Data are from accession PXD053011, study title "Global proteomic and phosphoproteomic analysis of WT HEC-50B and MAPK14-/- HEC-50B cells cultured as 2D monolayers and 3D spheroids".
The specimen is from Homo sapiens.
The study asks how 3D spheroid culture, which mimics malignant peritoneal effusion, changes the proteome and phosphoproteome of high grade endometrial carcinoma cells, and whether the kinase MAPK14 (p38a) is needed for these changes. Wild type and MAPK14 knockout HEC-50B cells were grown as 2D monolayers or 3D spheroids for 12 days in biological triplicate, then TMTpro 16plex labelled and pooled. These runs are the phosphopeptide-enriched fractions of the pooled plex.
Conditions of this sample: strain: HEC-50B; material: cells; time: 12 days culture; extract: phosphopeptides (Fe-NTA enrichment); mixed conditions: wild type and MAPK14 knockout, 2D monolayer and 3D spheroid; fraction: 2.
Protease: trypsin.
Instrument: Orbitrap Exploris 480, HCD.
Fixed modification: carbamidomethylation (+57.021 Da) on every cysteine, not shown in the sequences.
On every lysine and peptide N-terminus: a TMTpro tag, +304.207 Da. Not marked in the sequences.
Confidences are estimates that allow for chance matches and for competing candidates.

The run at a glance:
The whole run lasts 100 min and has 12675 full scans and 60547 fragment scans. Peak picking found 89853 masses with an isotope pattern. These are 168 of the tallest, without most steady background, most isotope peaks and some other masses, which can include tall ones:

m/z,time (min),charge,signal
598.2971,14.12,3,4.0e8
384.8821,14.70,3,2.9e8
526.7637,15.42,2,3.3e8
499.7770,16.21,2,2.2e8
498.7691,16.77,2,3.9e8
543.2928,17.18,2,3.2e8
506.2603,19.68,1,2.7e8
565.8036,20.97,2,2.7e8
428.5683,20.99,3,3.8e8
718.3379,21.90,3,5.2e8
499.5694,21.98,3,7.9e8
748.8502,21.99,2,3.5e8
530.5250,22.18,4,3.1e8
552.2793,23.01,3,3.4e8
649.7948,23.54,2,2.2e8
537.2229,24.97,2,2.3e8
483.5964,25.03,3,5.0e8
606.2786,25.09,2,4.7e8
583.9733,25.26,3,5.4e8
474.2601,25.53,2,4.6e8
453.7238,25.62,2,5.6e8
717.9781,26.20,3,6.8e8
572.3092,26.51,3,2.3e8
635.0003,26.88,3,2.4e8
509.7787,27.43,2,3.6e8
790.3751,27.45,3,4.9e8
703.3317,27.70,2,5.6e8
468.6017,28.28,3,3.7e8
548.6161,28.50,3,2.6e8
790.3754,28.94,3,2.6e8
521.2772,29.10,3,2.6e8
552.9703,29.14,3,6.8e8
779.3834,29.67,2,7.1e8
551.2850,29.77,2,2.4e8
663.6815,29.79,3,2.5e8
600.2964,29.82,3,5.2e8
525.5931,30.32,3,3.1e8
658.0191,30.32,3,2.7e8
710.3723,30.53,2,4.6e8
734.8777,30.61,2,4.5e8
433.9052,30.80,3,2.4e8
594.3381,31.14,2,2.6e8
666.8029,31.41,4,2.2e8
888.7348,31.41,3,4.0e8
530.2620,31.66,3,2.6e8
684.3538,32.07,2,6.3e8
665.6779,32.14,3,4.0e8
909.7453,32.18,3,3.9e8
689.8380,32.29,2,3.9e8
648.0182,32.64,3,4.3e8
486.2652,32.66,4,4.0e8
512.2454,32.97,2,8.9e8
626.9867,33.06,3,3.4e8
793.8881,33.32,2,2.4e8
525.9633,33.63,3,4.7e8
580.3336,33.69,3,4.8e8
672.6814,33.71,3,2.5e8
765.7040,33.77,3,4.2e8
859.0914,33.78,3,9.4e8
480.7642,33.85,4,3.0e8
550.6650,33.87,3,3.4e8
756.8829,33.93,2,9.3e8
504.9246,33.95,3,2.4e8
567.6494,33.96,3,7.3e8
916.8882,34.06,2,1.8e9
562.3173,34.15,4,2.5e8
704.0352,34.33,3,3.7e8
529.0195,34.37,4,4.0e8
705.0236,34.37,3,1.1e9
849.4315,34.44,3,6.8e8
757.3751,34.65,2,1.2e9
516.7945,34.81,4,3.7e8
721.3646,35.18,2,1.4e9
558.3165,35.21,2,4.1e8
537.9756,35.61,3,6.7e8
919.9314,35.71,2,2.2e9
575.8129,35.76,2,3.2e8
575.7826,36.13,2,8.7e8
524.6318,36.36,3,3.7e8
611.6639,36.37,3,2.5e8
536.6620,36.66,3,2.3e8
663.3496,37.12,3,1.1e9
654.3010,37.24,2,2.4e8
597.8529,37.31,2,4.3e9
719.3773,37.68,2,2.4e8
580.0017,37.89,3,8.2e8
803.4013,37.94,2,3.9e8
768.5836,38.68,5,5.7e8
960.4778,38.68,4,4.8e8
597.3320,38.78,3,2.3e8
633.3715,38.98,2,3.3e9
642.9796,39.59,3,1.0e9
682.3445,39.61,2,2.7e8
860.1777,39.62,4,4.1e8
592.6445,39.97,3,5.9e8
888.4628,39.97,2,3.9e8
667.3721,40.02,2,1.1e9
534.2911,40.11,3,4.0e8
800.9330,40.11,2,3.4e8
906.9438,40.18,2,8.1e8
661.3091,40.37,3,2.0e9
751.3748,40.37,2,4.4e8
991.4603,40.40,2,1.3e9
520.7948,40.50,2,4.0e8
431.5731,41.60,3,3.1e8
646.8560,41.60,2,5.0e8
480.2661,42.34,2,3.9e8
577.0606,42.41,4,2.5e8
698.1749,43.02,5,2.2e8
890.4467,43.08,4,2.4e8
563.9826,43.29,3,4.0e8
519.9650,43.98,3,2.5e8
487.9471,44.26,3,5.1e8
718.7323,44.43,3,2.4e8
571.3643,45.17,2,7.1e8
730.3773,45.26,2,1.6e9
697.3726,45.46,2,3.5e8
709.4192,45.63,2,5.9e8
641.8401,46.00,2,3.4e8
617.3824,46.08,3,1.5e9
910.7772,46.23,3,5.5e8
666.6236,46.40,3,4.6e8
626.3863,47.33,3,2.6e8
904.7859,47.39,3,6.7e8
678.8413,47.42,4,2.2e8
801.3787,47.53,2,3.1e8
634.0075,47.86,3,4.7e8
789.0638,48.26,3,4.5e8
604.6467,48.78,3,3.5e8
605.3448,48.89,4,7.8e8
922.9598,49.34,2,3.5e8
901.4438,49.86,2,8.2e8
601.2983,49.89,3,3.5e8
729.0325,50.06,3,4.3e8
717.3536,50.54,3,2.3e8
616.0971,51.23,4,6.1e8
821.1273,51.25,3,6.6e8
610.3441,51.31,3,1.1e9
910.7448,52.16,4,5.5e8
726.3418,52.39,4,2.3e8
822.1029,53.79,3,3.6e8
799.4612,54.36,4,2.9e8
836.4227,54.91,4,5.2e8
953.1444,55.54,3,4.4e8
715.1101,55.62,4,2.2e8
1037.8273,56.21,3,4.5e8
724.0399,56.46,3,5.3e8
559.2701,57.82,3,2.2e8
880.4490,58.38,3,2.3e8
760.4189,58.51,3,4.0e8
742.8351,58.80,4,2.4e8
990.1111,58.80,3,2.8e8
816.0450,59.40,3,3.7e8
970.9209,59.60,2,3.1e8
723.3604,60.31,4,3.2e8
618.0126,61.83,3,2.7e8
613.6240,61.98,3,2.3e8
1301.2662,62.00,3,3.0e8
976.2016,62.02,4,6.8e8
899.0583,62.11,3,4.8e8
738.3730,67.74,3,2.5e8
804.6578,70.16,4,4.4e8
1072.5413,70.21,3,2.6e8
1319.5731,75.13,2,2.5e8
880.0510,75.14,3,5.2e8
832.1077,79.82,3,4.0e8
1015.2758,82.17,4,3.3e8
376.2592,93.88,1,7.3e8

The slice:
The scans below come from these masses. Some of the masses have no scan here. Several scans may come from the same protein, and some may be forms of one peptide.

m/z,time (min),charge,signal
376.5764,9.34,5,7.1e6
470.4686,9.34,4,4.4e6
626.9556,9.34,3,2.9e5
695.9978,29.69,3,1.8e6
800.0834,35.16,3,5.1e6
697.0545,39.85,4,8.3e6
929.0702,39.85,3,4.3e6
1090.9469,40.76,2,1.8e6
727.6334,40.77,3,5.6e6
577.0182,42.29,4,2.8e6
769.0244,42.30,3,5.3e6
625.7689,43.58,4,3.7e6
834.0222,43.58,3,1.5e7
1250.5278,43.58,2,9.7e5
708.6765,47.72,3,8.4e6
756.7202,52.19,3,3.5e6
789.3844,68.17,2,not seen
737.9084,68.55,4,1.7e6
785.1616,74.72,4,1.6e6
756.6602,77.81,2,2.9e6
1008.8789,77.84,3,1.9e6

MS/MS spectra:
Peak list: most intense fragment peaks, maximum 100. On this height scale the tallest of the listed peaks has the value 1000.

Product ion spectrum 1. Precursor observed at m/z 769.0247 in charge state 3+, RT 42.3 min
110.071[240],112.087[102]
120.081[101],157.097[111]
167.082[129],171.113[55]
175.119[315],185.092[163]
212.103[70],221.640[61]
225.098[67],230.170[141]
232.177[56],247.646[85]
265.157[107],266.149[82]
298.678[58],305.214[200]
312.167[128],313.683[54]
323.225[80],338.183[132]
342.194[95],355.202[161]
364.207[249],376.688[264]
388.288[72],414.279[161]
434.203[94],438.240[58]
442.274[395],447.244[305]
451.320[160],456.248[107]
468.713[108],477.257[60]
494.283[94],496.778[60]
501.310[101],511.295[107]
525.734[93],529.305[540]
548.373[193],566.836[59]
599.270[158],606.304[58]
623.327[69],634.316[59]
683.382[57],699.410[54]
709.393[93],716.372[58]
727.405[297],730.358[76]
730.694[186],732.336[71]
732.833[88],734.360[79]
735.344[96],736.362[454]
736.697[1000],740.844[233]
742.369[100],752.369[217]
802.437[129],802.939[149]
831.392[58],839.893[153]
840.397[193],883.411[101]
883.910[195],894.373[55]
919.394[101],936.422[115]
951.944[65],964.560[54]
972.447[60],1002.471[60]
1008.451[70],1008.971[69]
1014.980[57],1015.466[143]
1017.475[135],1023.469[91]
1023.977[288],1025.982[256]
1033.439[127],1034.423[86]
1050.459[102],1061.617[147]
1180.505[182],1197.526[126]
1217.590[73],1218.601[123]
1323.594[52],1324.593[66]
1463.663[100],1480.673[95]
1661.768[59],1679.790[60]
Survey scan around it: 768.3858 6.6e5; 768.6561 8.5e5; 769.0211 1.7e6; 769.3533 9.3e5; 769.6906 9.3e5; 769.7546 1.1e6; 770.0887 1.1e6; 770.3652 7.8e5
Interpreted peaks: y(1) +R at 175.119 | y(2) +Y at 338.183 | y(3) +R at 494.283 | y(3)^2 at 247.646 | y(4) +E at 623.327 | y(4)^2 at 312.167 | y(5) +E at 752.369 | y(5)^2 at 376.688 | y(6)^2 +D at 434.203 | b(1) +H at 442.274 | b(1)^2 at 221.640 | b(2) +S at 529.305 | b(2)^2 at 265.157 | b(3)^2 +P at 313.683 | b(4) +T at 727.405 | b(4)^2 at 364.207 | b(6)^2 +PS at 456.248 | y(3)-17 at 477.257 | y(4)-17 at 606.304 | y(5)-18 at 734.360 | y(5)-17 at 735.344 | y(7)-98 at 936.422 | y(7)-98^2 at 468.713 | y(8)-98 at 1050.459 | y(8)-98^2 at 525.734 | y(9)-98 at 1197.526 | y(9)-98^2 at 599.270 | y(12)-98 at 1480.673 | y(12)-98^2 at 740.844 | y(14)-98^2 at 839.893 | y(15)-98^2 at 883.411 | b(2)-18 at 511.295 | b(4)-18 at 709.393 | b(4)-18^2 at 355.202 | b(6)-18^2 at 447.244 | b(7)-18^2 at 496.778 | a(1) at 414.279 | a(2) at 501.310 | a(4) at 699.410 | precursor-98^3 at 736.362 | int. SP-28 at 157.097 | int. SP-18 at 167.082 | int. SP at 185.092 | H immonium at 110.071 | R-17 immonium at 112.087 | F immonium at 120.081 | intact tag at 305.214 | precursor-98^3+i at 736.697 | y(14)-98^2+i at 840.397 | y(15)-98^2+i at 883.910
Suggested sequence: HSPTPSVFNS[Phospho]DEERYR
Est. probability: 99%

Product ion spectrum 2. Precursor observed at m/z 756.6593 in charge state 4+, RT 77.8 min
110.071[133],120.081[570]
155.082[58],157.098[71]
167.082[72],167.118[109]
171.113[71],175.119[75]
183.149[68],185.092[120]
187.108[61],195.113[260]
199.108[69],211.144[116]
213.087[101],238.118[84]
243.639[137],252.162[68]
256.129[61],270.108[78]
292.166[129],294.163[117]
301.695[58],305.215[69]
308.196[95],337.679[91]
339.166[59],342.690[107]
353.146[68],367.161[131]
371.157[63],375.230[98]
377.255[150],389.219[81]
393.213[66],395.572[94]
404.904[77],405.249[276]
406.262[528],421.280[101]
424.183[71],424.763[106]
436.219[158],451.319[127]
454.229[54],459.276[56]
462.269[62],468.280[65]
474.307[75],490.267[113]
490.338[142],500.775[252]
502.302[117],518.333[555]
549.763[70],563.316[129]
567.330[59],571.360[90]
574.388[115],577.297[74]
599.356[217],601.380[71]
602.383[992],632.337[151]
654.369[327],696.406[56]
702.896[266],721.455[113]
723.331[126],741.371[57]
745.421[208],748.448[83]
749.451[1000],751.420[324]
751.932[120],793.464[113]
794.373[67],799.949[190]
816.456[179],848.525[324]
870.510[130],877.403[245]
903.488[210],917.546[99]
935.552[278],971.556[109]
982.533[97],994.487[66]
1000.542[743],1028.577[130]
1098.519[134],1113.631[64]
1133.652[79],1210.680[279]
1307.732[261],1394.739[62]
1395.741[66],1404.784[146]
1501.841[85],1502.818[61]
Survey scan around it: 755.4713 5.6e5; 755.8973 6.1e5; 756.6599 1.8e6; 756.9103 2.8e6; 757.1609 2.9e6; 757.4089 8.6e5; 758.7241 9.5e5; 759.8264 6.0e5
Interpreted peaks: y(1) +R at 175.119 | y(4) +SSL at 462.269 | y(5) +T at 563.316 | y(10) at 1098.519 | y(10)^2 at 549.763 | b(1) +T at 406.262 | b(3) +PV at 602.383 | b(4) +F at 749.451 | b(5) +V at 848.525 | b(6) +S at 935.552 | b(8) +PT at 1133.652 | y(6)-98 at 632.337 | y(7)-98 at 745.421 | y(8)-98 at 816.456 | y(9)-98 at 903.488 | y(10)-98 at 1000.542 | y(10)-98^2 at 500.775 | y(11)-98 at 1113.631 | y(12)-98 at 1210.680 | y(13)-98 at 1307.732 | y(13)-98^2 at 654.369 | y(14)-98 at 1404.784 | y(14)-98^2 at 702.896 | y(15)-98 at 1501.841 | y(15)-98^2 at 751.420 | y(16)-98^2 at 799.949 | b(6)-18 at 917.546 | a(3) at 574.388 | a(4) at 721.455 | int. SP-28 at 157.098 | int. SP-18 at 167.082 | int. PP-28 at 167.118 | int. PT-28 at 171.113 | int. PL-28 at 183.149 | int. SP at 185.092 | int. VS at 187.108 | int. PP at 195.113 | int. PT at 199.108 | int. PL at 211.144 | int. PSA-18 at 238.118 | int. PSA at 256.129 | int. PPP at 292.166 | int. PPL at 308.196 | int. PPPP at 389.219 | int. PTPP at 393.213 | int. PPPL at 405.249 | int. PTPPP at 490.267 | int. PPPPL at 502.302 | int. PPPPPL at 599.356 | F immonium at 120.081 | intact tag at 305.215
Suggested sequence: TPVFVSPTPPPPPPPLPSALS[Phospho]TSSLR
Est. probability: 98%

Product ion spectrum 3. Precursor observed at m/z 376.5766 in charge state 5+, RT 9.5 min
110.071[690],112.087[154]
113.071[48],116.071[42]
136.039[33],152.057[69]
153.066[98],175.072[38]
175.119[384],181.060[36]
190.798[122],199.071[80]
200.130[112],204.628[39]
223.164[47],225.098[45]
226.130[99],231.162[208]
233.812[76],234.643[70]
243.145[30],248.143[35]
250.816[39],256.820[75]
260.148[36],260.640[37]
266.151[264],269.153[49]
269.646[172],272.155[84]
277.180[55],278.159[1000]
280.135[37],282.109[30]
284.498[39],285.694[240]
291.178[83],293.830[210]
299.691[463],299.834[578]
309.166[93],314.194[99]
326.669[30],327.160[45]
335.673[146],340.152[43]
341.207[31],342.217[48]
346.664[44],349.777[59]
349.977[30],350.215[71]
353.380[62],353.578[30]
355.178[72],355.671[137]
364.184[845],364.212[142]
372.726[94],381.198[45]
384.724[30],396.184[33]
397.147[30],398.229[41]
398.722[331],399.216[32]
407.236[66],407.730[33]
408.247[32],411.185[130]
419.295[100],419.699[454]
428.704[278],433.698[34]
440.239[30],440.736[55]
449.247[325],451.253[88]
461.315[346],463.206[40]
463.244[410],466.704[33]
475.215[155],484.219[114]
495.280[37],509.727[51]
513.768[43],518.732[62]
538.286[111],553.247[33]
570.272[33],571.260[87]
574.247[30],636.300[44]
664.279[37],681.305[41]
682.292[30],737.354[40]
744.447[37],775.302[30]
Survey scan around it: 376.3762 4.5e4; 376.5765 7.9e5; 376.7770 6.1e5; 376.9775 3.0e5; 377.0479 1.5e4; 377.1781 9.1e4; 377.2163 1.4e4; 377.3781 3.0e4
Interpreted peaks: y(1) +R at 175.119 | y(3)^2 +HR at 234.643 | y(4)^2 +S at 278.159 | y(5)^2 +D at 335.673 | y(6)^2 +G at 364.184 | y(7)^2 +E at 428.704 | b(1) +R at 461.315 | b(1)^2 at 231.162 | b(2)^2 +H at 299.691 | b(2)^3 at 200.130 | b(3)^2 +E at 364.212 | b(3)^3 at 243.145 | y(2)-17 at 314.194 | y(3)-17 at 451.253 | y(3)-17^2 at 226.130 | y(4)-17 at 538.286 | y(4)-18^2 at 269.153 | y(4)-17^2 at 269.646 | y(5)-18^2 at 326.669 | y(5)-17^2 at 327.160 | y(6)-18^2 at 355.178 | y(6)-17^2 at 355.671 | y(7)-18^2 at 419.699 | y(8)-18^2 at 484.219 | b(2)-17^2 at 291.178 | b(4)-98^2 at 398.722 | b(5)-98^2 at 463.244 | int. SH at 225.098 | int. SHR at 381.198 | int. GDSH at 397.147 | H immonium at 110.071 | R-17 immonium at 112.087
Suggested sequence: RHES[Phospho]EEGDSHRR
Est. probability: 90%
Next best: RHESEEGDS[Phospho]HRR (5%)

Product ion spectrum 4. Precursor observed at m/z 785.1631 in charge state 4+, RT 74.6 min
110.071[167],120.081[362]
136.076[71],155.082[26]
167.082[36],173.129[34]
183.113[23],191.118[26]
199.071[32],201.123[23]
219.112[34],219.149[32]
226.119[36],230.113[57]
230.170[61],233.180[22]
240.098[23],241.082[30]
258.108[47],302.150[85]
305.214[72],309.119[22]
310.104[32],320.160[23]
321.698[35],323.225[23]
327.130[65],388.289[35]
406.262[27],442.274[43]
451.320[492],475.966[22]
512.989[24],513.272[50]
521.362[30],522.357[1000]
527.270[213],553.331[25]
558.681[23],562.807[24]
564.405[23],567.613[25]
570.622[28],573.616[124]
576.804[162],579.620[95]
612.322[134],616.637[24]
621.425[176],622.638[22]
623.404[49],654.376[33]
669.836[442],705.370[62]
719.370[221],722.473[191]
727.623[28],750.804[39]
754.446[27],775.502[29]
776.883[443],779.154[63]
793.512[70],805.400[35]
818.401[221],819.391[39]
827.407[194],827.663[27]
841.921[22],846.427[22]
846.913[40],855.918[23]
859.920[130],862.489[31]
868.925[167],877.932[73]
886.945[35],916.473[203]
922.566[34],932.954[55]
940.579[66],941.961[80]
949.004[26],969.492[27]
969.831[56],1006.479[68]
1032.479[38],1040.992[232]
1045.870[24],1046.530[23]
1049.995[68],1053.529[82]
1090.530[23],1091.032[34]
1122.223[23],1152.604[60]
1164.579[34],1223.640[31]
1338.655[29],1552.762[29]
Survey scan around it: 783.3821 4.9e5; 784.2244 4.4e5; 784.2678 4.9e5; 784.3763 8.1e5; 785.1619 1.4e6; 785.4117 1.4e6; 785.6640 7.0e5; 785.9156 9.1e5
Interpreted peaks: y(1) +K at 451.320 | y(2) +A at 522.357 | y(3) +V at 621.425 | y(4) +T at 722.473 | y(5) +A at 793.512 | y(6) +F at 940.579 | b(1) +T at 406.262 | b(2) +F at 553.331 | b(3) +T at 654.376 | b(5) +FD at 916.473 | b(6) +H at 1053.529 | b(6)^2 at 527.270 | b(7) +V at 1152.604 | b(7)^2 at 576.804 | b(8) +A at 1223.640 | b(8)^2 at 612.322 | b(9) +D at 1338.655 | b(9)^2 at 669.836 | b(10)^2 +V at 719.370 | b(11) +D at 1552.762 | b(11)^2 at 776.883 | b(12)^2 +T at 827.407 | b(13)^2 +T at 877.932 | b(14)^2 +Q at 941.961 | b(15)^2 +E at 1006.479 | b(16)^2 +S at 1049.995 | y(5)-18 at 775.502 | y(6)-18 at 922.566 | y(15)-18^2 at 949.004 | b(12)-18^2 at 818.401 | b(13)-18^2 at 868.925 | b(14)-18^2 at 932.954 | b(16)-18^2 at 1040.992 | b(17)-18^2 at 1090.530 | int. TV-28 at 173.129 | int. TV-18 at 183.113 | int. FA-28 at 191.118 | int. TV at 201.123 | int. FA at 219.112 | int. TQ at 230.113 | int. QE-18 at 240.098 | int. QE at 258.108 | int. FAT-18 at 302.150 | int. FAT at 320.160 | H immonium at 110.071 | F immonium at 120.081 | intact tag at 305.214 | b(17)-18^2+i at 1091.032
Suggested sequence: TFTFDHVADVDTTQESVFATVAK
Est. probability: 99%

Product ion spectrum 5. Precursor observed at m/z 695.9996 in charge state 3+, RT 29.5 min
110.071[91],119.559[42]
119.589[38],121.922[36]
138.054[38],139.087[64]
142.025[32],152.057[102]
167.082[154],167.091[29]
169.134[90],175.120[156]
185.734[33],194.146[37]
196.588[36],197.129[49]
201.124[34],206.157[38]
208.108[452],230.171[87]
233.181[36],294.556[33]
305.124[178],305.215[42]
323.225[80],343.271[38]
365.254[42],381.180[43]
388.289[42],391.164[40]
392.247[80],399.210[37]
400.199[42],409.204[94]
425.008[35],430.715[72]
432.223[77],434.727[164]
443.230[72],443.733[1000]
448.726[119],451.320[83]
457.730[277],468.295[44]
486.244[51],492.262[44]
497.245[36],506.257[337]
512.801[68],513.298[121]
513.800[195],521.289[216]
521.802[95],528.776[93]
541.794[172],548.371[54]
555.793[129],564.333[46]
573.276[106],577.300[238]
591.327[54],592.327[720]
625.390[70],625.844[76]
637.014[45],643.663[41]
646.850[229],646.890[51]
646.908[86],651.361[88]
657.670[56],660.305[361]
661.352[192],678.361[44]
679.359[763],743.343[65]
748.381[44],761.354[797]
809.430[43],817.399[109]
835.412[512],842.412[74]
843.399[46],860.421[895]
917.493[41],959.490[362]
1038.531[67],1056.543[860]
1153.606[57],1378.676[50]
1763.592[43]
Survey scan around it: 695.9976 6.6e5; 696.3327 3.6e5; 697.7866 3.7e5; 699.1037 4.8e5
Interpreted peaks: y(1) +R at 175.120 | y(3) +HS at 399.210 | y(4) +S at 486.244 | y(5) +S at 573.276 | y(6) +S at 660.305 | y(7) +T at 761.354 | y(7)^2 at 381.180 | y(8) +V at 860.421 | y(8)^2 at 430.715 | y(9) +V at 959.490 | y(10) +P at 1056.543 | y(10)^2 at 528.776 | y(11) +P at 1153.606 | y(11)^2 at 577.300 | b(1) +S at 392.247 | b(2) +E at 521.289 | b(3) +A at 592.327 | b(4) +S at 679.359 | y(7)-18 at 743.343 | y(8)-18 at 842.412 | y(8)-17 at 843.399 | y(10)-18 at 1038.531 | b(4)-18 at 661.352 | b(5)-18 at 748.381 | b(6)-98 at 835.412 | a(3) at 564.333 | a(4) at 651.361 | int. PV-28 at 169.134 | int. PV at 197.129 | int. VT at 201.124 | H immonium at 110.071 | intact tag at 305.215
Suggested sequence: SEASSS[Phospho]PPVVTSSSHSR
Est. probability: 90%
Next best: SEASS[Phospho]SPPVVTSSSHSR (10%)

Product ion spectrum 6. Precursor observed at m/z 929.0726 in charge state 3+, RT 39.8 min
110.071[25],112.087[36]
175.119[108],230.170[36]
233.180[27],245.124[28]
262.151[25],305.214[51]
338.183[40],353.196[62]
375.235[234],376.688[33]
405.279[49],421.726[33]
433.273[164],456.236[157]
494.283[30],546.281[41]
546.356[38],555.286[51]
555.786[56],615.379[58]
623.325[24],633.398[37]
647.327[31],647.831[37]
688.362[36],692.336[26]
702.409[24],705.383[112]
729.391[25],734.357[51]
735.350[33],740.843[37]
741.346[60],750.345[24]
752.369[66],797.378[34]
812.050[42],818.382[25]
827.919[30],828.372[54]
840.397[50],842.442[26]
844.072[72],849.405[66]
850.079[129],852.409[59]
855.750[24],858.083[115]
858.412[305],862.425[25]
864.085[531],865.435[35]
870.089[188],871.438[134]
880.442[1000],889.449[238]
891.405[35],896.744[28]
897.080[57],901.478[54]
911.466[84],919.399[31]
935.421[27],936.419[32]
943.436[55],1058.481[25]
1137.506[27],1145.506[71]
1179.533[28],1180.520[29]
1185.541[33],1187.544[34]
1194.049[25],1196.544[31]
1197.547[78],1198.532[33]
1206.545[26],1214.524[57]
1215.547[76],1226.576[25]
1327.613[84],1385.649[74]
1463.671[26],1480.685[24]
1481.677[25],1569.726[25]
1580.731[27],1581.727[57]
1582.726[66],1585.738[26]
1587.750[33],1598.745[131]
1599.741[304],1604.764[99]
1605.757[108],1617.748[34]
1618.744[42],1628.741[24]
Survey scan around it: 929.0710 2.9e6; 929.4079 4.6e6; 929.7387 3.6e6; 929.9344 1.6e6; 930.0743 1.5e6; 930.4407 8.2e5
Against scan 1, this peptide measures about 480.14 Da heavier. Recurring here: that scan's y(1), y(2), y(3), y(4), y(5) and y(5)^2.
Interpreted peaks: y(1) +R at 175.119 | y(2) +Y at 338.183 | y(3) +R at 494.283 | y(4) +E at 623.325 | y(5) +E at 752.369 | y(5)^2 at 376.688 | b(3) +ERD at 705.383 | b(3)^2 at 353.196 | b(4) +H at 842.442 | b(4)^2 at 421.726 | y(5)-18 at 734.357 | y(7)-98 at 936.419 | y(12)-98 at 1480.685 | y(12)-98^2 at 740.843 | y(13)-98 at 1581.727 | b(3)-17 at 688.362 | b(5)-98 at 911.466 | b(5)-98^2 at 456.236 | b(7)-98^2 at 555.286 | b(9)-98^2 at 647.327 | H immonium at 110.071 | R-17 immonium at 112.087 | intact tag at 305.214 | b(7)-98^2+i at 555.786 | b(9)-98^2+i at 647.831 | y(12)-98^2+i at 741.346 | y(12)-98+i at 1481.677 | y(13)-98+i at 1582.726
Suggested sequence: ERDHS[Phospho]PTPSVFNS[Phospho]DEERYR
Est. probability: 90%
Next best: ERDHS[Phospho]PTPS[Phospho]VFNSDEERYR (10%)

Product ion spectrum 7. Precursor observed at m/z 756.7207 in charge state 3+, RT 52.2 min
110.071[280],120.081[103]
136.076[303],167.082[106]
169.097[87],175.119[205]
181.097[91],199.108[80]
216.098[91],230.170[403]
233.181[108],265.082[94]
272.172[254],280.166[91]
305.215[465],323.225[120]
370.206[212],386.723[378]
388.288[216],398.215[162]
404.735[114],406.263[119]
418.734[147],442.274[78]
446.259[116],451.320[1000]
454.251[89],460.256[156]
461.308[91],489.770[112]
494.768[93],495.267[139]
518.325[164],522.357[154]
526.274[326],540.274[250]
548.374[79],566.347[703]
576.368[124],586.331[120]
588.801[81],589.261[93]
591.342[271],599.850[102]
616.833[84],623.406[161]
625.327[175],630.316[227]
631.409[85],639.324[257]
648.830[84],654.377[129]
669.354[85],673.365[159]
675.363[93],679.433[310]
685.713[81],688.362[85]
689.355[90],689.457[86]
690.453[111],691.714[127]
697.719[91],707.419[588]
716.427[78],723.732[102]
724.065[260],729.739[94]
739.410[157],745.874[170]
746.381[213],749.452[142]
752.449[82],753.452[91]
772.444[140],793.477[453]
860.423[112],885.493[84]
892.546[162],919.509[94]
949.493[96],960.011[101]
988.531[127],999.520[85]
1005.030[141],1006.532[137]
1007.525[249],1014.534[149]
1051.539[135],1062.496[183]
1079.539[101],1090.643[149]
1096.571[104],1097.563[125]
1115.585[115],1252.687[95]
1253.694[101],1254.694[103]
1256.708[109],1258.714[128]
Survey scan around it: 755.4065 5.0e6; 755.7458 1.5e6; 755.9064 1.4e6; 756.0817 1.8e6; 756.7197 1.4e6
Interpreted peaks: y(1) +K at 451.320 | y(2) +D at 566.347 | y(3) +L at 679.433 | y(4) +N at 793.477 | y(5) +V at 892.546 | y(7) +PT at 1090.643 | b(6)^2 at 589.261 | y(8)-18^2 at 616.833 | b(4)-98 at 772.444 | b(4)-98^2 at 386.723 | b(5)-98 at 919.509 | b(5)-98^2 at 460.256 | b(6)-98 at 1079.539 | b(6)-98^2 at 540.274 | b(7)-98^2 at 588.801 | b(8)-98^2 at 639.324 | b(10)-98^2 at 745.874 | precursor-98^3 at 723.732 | F immonium at 120.081 | intact tag at 305.215 | precursor-98^3+i at 724.065 | b(10)-98^2+i at 746.381
Suggested sequence: RNQS[Phospho]FCPTVNLDK via the M+1 peak
Est. probability: 99%

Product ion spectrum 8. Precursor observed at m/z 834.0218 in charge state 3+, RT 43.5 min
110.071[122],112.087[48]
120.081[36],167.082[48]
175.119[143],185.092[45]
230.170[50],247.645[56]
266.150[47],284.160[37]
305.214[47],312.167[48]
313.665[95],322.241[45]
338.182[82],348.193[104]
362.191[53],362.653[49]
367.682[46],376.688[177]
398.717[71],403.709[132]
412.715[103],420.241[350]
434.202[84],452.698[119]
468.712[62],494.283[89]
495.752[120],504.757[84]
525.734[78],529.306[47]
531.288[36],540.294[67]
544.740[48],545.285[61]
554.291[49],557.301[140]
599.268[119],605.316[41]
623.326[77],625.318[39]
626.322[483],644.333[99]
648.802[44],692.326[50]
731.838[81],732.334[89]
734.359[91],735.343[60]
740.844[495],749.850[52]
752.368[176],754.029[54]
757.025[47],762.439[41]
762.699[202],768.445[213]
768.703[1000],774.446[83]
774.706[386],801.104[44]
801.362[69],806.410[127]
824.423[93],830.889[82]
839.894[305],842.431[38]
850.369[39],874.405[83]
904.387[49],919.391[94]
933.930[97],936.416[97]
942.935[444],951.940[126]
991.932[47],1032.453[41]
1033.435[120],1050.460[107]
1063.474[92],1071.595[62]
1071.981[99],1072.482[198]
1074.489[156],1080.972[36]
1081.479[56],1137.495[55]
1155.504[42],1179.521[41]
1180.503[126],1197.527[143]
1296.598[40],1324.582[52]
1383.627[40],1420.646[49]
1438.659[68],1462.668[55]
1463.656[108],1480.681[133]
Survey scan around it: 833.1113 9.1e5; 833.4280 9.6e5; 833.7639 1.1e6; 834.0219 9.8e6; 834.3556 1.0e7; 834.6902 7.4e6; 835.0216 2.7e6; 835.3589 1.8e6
Relative to scan 1, this peptide measures about 194.99 Da heavier. The peaks in common include that scan's y(2), y(3), y(3)^2, y(4), y(4)^2, y(5), y(5)^2 and y(6)^2. Shifted by that mass, divided by the ion's charge: scan 1's b(2)^2 to 362.653 (b(3)^2 here).
Interpreted peaks: y(1) +R at 175.119 | y(2) +Y at 338.182 | y(3) +R at 494.283 | y(3)^2 at 247.645 | y(4) +E at 623.326 | y(4)^2 at 312.167 | y(5) +E at 752.368 | y(5)^2 at 376.688 | y(6)^2 +D at 434.202 | b(1) +D at 420.241 | b(2) +H at 557.301 | b(3)^2 +S[Phospho] at 362.653 | y(4)-18 at 605.316 | y(5)-18 at 734.359 | y(5)-17 at 735.343 | y(5)-18^2 at 367.682 | y(6)-17 at 850.369 | y(7)-98 at 936.416 | y(7)-98^2 at 468.712 | y(8)-98 at 1050.460 | y(8)-98^2 at 525.734 | y(9)-98 at 1197.527 | y(9)-98^2 at 599.268 | y(10)-98 at 1296.598 | y(10)-98^2 at 648.802 | y(11)-98 at 1383.627 | y(12)-98 at 1480.681 | y(12)-98^2 at 740.844 | y(14)-98^2 at 839.894 | y(16)-98^2 at 991.932 | b(3)-98 at 626.322 | b(3)-98^2 at 313.665 | b(4)-98^2 at 362.191 | b(5)-98 at 824.423 | b(5)-18 at 904.387 | b(5)-98^2 at 412.715 | b(5)-18^2 at 452.698 | b(7)-98^2 at 504.757 | b(7)-18^2 at 544.740 | b(8)-98^2 at 554.291 | a(2) at 529.306 | precursor-98^3 at 801.362 | int. PS-18 at 167.082 | int. PS at 185.092 | int. PSV-18 at 266.150 | int. PSV at 284.160 | H immonium at 110.071 | R-17 immonium at 112.087 | F immonium at 120.081 | intact tag at 305.214
Suggested sequence: DHS[Phospho]PTPSVFNS[Phospho]DEERYR
Est. probability: 98%

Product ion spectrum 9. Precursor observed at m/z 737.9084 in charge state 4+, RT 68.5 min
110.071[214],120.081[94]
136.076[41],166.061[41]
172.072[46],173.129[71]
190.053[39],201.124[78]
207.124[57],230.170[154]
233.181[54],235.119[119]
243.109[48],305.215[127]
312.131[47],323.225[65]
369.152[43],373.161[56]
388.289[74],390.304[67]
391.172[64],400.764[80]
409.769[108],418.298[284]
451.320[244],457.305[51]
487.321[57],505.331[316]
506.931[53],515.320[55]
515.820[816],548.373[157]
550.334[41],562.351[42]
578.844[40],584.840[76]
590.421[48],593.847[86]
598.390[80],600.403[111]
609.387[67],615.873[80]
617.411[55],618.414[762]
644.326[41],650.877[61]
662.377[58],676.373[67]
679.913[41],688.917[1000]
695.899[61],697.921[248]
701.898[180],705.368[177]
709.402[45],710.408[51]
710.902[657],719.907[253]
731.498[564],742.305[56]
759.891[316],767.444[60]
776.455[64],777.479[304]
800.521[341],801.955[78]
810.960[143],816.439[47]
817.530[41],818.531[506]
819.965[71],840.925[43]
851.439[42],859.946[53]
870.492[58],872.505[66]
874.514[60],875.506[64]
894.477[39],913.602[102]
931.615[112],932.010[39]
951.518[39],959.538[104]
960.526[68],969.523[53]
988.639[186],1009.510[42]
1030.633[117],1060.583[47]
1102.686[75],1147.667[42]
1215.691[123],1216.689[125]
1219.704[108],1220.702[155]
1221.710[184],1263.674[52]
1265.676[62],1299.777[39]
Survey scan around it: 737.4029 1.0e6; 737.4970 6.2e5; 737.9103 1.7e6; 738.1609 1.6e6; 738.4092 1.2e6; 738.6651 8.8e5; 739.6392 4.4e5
Interpreted peaks: y(1) +K at 451.320 | y(3) +SA at 609.387 | y(5) +PA at 777.479 | y(7) +PR at 1030.633 | y(7)^2 at 515.820 | y(11)^2 at 759.891 | y(11)^3 at 506.931 | y(12)^2 +L at 816.439 | y(13)^2 +S at 859.946 | y(16)^2 +GNQ at 1009.510 | b(1) +L at 418.298 | b(2) +S at 505.331 | b(3) +L at 618.414 | b(4) +L at 731.498 | b(5) +S at 818.531 | b(6) +L at 931.615 | b(7) +G at 988.639 | b(8) +N at 1102.686 | y(8)-98^2 at 550.334 | y(9)-98^2 at 593.847 | y(10)-98^2 at 662.377 | y(11)-98^2 at 710.902 | y(12)-98^2 at 767.444 | y(13)-98^2 at 810.960 | y(13)-17^2 at 851.439 | y(15)-98^2 at 932.010 | y(16)-98^2 at 960.526 | y(18)-98^2 at 1060.583 | b(2)-18 at 487.321 | b(3)-18 at 600.403 | b(5)-18 at 800.521 | b(6)-18 at 913.602 | b(16)-98^2 at 959.538 | a(1) at 390.304 | a(3) at 590.421 | int. GN at 172.072 | int. SL-28 at 173.129 | int. SL at 201.124 | int. PH-28 at 207.124 | int. PH at 235.119 | int. NQ at 243.109 | int. PHSS[Phospho]PR at 742.305 | H immonium at 110.071 | intact tag at 305.215
Suggested sequence: LSLLSLGNQSLPHSS[Phospho]PRPASAK
Est. probability: 98%

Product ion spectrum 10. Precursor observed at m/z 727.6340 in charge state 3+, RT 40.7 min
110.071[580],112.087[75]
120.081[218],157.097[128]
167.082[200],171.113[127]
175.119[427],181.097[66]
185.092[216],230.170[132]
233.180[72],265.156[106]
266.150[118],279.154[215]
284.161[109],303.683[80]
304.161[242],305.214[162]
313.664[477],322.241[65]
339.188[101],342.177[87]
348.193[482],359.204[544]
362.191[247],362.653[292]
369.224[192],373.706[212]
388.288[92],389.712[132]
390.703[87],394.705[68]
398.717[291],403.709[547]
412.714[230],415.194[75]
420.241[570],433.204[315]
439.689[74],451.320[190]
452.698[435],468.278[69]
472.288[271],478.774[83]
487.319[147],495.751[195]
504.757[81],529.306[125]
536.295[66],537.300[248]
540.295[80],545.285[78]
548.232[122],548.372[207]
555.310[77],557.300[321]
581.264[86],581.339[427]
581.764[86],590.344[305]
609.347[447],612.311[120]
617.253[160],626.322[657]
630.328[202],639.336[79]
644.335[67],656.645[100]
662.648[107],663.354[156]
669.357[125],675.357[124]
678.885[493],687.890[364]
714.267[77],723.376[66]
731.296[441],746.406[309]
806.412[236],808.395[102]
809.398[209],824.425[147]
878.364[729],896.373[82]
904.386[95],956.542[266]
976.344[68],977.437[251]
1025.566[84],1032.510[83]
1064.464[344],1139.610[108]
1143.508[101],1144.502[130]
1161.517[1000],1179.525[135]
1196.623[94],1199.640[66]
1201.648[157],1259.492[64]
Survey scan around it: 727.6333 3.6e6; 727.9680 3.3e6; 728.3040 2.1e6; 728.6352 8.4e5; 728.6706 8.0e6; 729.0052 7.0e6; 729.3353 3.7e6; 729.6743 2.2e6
Relative to scan 8, the neutral mass is about 319.16 Da lighter. The peaks in common include that scan's b(1), b(2), b(3)^2 and y(1). Shifted by that mass: that scan's y(4) to 304.161 (y(2) here), y(5) to 433.204 (y(3) here).
Interpreted peaks: y(1) +R at 175.119 | y(2) +E at 304.161 | y(3) +E at 433.204 | y(4) +D at 548.232 | y(7) +FNS[Phospho] at 976.344 | y(10) +PSV at 1259.492 | b(1) +D at 420.241 | b(2) +H at 557.300 | b(2)^2 at 279.154 | b(3)^2 +S[Phospho] at 362.653 | y(3)-18 at 415.194 | y(5)-98 at 617.253 | y(6)-98 at 731.296 | y(7)-98 at 878.364 | y(7)-98^2 at 439.689 | y(8)-98 at 977.437 | y(9)-98 at 1064.464 | y(10)-98 at 1161.517 | y(10)-98^2 at 581.264 | b(3)-98 at 626.322 | b(3)-98^2 at 313.664 | b(4)-98 at 723.376 | b(4)-98^2 at 362.191 | b(5)-98 at 824.425 | b(5)-18 at 904.386 | b(5)-98^2 at 412.714 | b(5)-18^2 at 452.698 | b(7)-98^2 at 504.757 | a(2) at 529.306 | int. PS-28 at 157.097 | int. PS-18 at 167.082 | int. PS at 185.092 | int. PSV-18 at 266.150 | int. PSV at 284.161 | H immonium at 110.071 | R-17 immonium at 112.087 | F immonium at 120.081 | intact tag at 305.214 | y(10)-98^2+i at 581.764
Suggested sequence: DHS[Phospho]PTPSVFNS[Phospho]DEER
Est. probability: 99%

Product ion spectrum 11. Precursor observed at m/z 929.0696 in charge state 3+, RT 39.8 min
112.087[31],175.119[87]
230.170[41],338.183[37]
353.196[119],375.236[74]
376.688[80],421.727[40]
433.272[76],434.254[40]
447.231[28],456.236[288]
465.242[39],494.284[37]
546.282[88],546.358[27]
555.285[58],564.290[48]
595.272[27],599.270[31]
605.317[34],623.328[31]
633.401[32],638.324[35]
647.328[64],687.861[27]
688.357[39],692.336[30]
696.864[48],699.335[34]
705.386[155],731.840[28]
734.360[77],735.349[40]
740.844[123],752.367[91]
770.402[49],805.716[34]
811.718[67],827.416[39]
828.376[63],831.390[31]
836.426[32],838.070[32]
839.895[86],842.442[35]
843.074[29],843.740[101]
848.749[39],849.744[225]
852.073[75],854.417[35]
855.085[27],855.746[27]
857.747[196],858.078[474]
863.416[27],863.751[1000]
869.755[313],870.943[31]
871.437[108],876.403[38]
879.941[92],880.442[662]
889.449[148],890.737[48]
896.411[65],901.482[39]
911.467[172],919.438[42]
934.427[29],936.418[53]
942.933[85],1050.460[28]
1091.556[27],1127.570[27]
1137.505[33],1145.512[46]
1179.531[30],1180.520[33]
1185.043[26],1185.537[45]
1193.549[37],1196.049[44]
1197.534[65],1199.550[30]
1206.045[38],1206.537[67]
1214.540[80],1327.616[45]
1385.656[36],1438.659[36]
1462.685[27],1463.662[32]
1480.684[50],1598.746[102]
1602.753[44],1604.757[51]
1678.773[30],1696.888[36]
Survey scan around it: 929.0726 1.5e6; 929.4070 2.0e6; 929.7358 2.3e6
The same precursor as scan 6 and at about the same time. The peaks in common include that scan's b(4), b(4)^2, y(1), y(2), y(3), y(4), y(5) and y(5)^2.
Interpreted peaks: y(1) +R at 175.119 | y(2) +Y at 338.183 | y(3) +R at 494.284 | y(4) +E at 623.328 | y(5) +E at 752.367 | y(5)^2 at 376.688 | b(1) +E at 434.254 | b(3) +RD at 705.386 | b(3)^2 at 353.196 | b(4) +H at 842.442 | b(4)^2 at 421.727 | b(12)^2 at 876.403 | y(4)-18 at 605.317 | y(5)-18 at 734.360 | y(5)-17 at 735.349 | y(7)-98 at 936.418 | y(8)-98 at 1050.460 | y(9)-98 at 1197.534 | y(9)-98^2 at 599.270 | y(12)-98 at 1480.684 | y(12)-98^2 at 740.844 | y(14)-98 at 1678.773 | y(14)-98^2 at 839.895 | b(3)-17 at 688.357 | b(5)-98 at 911.467 | b(5)-98^2 at 456.236 | b(7)-98^2 at 555.285 | b(7)-18^2 at 595.272 | b(9)-98^2 at 647.328 | b(10)-98^2 at 696.864 | b(11)-98^2 at 770.402 | b(12)-98^2 at 827.416 | precursor-98^3 at 896.411 | R-17 immonium at 112.087
Suggested sequence: ERDHS[Phospho]PTPSVFNS[Phospho]DEERYR
Est. probability: 98%

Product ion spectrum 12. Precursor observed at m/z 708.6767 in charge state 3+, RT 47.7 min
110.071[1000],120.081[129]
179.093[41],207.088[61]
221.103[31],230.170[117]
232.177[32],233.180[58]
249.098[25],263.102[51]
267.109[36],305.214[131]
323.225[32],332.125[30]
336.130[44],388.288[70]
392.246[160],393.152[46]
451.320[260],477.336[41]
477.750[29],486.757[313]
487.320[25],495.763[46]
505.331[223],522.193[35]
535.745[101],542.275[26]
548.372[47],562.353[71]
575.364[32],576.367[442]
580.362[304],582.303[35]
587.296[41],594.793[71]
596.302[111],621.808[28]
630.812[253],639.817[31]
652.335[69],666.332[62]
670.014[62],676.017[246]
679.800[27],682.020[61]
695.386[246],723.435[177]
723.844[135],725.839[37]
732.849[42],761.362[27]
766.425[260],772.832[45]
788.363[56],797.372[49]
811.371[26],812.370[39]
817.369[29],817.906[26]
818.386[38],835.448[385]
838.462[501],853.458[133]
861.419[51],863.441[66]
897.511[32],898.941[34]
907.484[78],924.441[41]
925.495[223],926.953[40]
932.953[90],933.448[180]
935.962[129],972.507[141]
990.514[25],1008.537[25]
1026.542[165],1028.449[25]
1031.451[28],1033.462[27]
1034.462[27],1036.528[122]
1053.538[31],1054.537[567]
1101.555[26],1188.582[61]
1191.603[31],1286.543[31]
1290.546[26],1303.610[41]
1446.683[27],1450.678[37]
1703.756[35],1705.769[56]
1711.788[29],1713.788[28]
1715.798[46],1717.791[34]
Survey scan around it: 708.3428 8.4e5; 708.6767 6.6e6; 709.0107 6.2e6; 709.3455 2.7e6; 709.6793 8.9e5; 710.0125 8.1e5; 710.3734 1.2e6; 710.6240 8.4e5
Interpreted peaks: y(1) +K at 451.320 | y(2) +E at 580.362 | y(3) +D at 695.386 | y(4) +A at 766.425 | y(6)^2 +HS[Phospho] at 535.745 | b(1) +S at 392.246 | b(2) +L at 505.331 | b(3) +A at 576.367 | b(4) +F at 723.435 | b(5) +D at 838.462 | b(6) +S at 925.495 | b(7) +E at 1054.537 | b(8) +H at 1191.603 | b(8)^2 at 596.302 | b(9)^2 +S[Phospho] at 679.800 | b(11)^2 +AD at 772.832 | y(2)-18 at 562.353 | y(5)-98 at 835.448 | y(6)-98 at 972.507 | y(6)-98^2 at 486.757 | y(7)-98 at 1101.555 | y(8)-98 at 1188.582 | y(8)-98^2 at 594.793 | y(9)-98 at 1303.610 | y(10)-98 at 1450.678 | y(10)-98^2 at 725.839 | y(11)-98^2 at 761.362 | y(12)-98^2 at 817.906 | b(2)-18 at 487.320 | b(6)-18 at 907.484 | b(7)-18 at 1036.528 | b(8)-18^2 at 587.296 | b(9)-98^2 at 630.812 | b(10)-98^2 at 666.332 | b(11)-98 at 1446.683 | b(11)-98^2 at 723.844 | b(12)-98^2 at 788.363 | a(2) at 477.336 | a(3) at 548.372 | a(7) at 1026.542 | precursor-98^3 at 676.017 | int. EH-18 at 249.098 | int. FD at 263.102 | int. EH at 267.109 | H immonium at 110.071 | F immonium at 120.081 | intact tag at 305.214
Suggested sequence: SLAFDSEHS[Phospho]ADEK
Est. probability: 99%

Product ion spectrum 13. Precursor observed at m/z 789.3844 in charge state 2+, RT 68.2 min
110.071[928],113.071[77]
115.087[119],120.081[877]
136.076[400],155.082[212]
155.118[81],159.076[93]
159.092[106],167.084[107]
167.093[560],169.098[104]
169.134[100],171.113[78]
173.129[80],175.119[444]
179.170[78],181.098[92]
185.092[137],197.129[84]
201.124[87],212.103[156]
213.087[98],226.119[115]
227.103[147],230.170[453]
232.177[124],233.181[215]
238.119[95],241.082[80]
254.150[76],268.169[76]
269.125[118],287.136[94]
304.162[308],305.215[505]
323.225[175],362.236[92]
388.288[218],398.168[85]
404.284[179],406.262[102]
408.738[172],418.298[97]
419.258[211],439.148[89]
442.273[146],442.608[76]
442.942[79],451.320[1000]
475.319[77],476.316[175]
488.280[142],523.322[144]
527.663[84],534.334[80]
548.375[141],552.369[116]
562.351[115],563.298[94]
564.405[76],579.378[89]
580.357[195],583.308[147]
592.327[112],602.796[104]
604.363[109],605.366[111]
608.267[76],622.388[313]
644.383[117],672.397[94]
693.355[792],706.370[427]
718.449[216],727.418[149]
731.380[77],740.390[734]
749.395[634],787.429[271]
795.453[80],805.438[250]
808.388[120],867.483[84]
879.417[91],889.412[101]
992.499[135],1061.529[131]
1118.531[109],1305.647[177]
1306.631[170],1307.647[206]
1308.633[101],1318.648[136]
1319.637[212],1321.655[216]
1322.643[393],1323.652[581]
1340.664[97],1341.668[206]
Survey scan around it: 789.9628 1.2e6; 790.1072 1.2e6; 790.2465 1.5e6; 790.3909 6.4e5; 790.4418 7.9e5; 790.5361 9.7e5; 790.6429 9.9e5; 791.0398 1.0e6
Interpreted peaks: y(1) +R at 175.119 | y(2) +E at 304.162 | y(5) +IFE at 693.355 | y(6) +D at 808.388 | y(7) +A at 879.417 | y(8) +L at 992.499 | b(1) +N at 419.258 | y(2)-17 at 287.136 | y(9)-98 at 1061.529 | b(2)-98 at 488.280 | b(4)-98 at 672.397 | b(5)-98 at 787.429 | b(9)-98 at 1305.647 | precursor-98^2 at 740.390 | F immonium at 120.081 | intact tag at 305.215
Suggested sequence: NS[Phospho]LADIFEER
Est. probability: 99%

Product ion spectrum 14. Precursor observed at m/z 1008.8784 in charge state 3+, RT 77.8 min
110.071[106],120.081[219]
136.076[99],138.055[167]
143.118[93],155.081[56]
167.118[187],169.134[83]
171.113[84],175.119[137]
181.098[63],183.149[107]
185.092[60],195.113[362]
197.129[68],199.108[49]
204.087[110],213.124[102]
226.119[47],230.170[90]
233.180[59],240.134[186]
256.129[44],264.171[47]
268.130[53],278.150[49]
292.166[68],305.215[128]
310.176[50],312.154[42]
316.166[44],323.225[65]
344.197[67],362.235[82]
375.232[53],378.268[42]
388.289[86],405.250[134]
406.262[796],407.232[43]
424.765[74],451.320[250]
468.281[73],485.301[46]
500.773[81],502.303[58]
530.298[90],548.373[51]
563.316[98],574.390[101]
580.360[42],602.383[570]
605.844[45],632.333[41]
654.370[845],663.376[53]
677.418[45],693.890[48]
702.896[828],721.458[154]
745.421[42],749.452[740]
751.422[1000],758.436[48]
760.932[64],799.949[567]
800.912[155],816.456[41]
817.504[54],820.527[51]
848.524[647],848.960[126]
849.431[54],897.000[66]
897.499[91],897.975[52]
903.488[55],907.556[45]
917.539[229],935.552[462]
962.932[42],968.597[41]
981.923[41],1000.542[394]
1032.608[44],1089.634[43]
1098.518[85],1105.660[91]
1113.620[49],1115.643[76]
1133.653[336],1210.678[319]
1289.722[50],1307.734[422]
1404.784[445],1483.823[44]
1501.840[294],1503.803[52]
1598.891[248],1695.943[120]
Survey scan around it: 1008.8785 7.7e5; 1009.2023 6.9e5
Interpreted peaks: y(1) +R at 175.119 | y(3) +SL at 375.232 | y(5) +TS at 563.316 | y(10) at 1098.518 | b(1) +T at 406.262 | b(3) +PV at 602.383 | b(4) +F at 749.452 | b(5) +V at 848.524 | b(6) +S at 935.552 | b(7) +P at 1032.608 | b(8) +T at 1133.653 | y(6)-98 at 632.333 | y(7)-98 at 745.421 | y(8)-98 at 816.456 | y(9)-98 at 903.488 | y(10)-98 at 1000.542 | y(10)-98^2 at 500.773 | y(11)-98 at 1113.620 | y(12)-98 at 1210.678 | y(12)-98^2 at 605.844 | y(13)-98 at 1307.734 | y(13)-98^2 at 654.370 | y(14)-98 at 1404.784 | y(14)-98^2 at 702.896 | y(15)-98 at 1501.840 | y(15)-98^2 at 751.422 | y(16)-98 at 1598.891 | y(16)-98^2 at 799.949 | y(17)-98 at 1695.943 | y(18)-98^2 at 897.000 | b(2)-18 at 485.301 | b(6)-18 at 917.539 | b(8)-18 at 1115.643 | a(1) at 378.268 | a(3) at 574.390 | a(4) at 721.458 | a(5) at 820.527 | a(6) at 907.556 | a(8) at 1105.660 | int. PP-28 at 167.118 | int. PV-28 at 169.134 | int. PT-28 at 171.113 | int. PT-18 at 181.098 | int. SP at 185.092 | int. PP at 195.113 | int. PV at 197.129 | int. PT at 199.108 | int. PSA at 256.129 | int. PPP at 292.166 | int. PVF at 344.197 | int. PPPL at 405.250 | int. PPPPL at 502.303 | int. PVFVS at 530.298 | F immonium at 120.081 | intact tag at 305.215 | y(18)-98^2+i at 897.499
Suggested sequence: TPVFVSPTPPPPPPPLPSALS[Phospho]TSSLR via the M+1 peak
Est. probability: 90%

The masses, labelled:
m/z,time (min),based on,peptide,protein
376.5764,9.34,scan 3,RHES[Phospho]EEGDSHRR (site uncertain),FIP1L1
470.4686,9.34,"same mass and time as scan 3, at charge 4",RHES[Phospho]EEGDSHRR (site uncertain),FIP1L1
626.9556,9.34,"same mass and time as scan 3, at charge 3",RHES[Phospho]EEGDSHRR (site uncertain),FIP1L1
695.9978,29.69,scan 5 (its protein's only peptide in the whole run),SEASSS[Phospho]PPVVTSSSHSR (site uncertain),SOX2 (rests on one peptide)
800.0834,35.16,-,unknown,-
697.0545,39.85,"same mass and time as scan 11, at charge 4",ERDHS[Phospho]PTPSVFNS[Phospho]DEERYR,FIP1L1
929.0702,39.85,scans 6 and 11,ERDHS[Phospho]PTPSVFNS[Phospho]DEERYR,FIP1L1
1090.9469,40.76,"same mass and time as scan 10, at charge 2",DHS[Phospho]PTPSVFNS[Phospho]DEER,FIP1L1
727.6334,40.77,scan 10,DHS[Phospho]PTPSVFNS[Phospho]DEER,FIP1L1
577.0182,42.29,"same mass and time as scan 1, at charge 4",HSPTPSVFNS[Phospho]DEERYR,FIP1L1
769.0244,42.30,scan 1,HSPTPSVFNS[Phospho]DEERYR,FIP1L1
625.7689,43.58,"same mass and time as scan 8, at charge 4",DHS[Phospho]PTPSVFNS[Phospho]DEERYR,FIP1L1
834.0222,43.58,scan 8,DHS[Phospho]PTPSVFNS[Phospho]DEERYR,FIP1L1
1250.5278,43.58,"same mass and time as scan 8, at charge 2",DHS[Phospho]PTPSVFNS[Phospho]DEERYR,FIP1L1
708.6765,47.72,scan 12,SLAFDSEHS[Phospho]ADEK,NSD1
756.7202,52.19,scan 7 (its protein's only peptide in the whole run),RNQS[Phospho]FCPTVNLDK via the M+1 peak,RPL27A (rests on one peptide)
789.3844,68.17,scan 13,NS[Phospho]LADIFEER,MACF1
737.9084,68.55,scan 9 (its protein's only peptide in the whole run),LSLLSLGNQSLPHSS[Phospho]PRPASAK,STK36 (rests on one peptide)
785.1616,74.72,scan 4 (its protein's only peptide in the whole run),TFTFDHVADVDTTQESVFATVAK,KIF15 (rests on one peptide)
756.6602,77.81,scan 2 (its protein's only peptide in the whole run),TPVFVSPTPPPPPPPLPSALS[Phospho]TSSLR,WASF1 (rests on one peptide)
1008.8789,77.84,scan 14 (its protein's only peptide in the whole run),TPVFVSPTPPPPPPPLPSALS[Phospho]TSSLR via the M+1 peak,WASF1 (rests on one peptide)

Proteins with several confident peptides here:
- Scans 1, 3, 6, 8, 10 and 11: 5 peptides of Pre-mRNA 3'-end-processing factor FIP1 (FIP1L1, Q6UN15). These scans cover residues 488-506 and 551-562 of its 594 residues.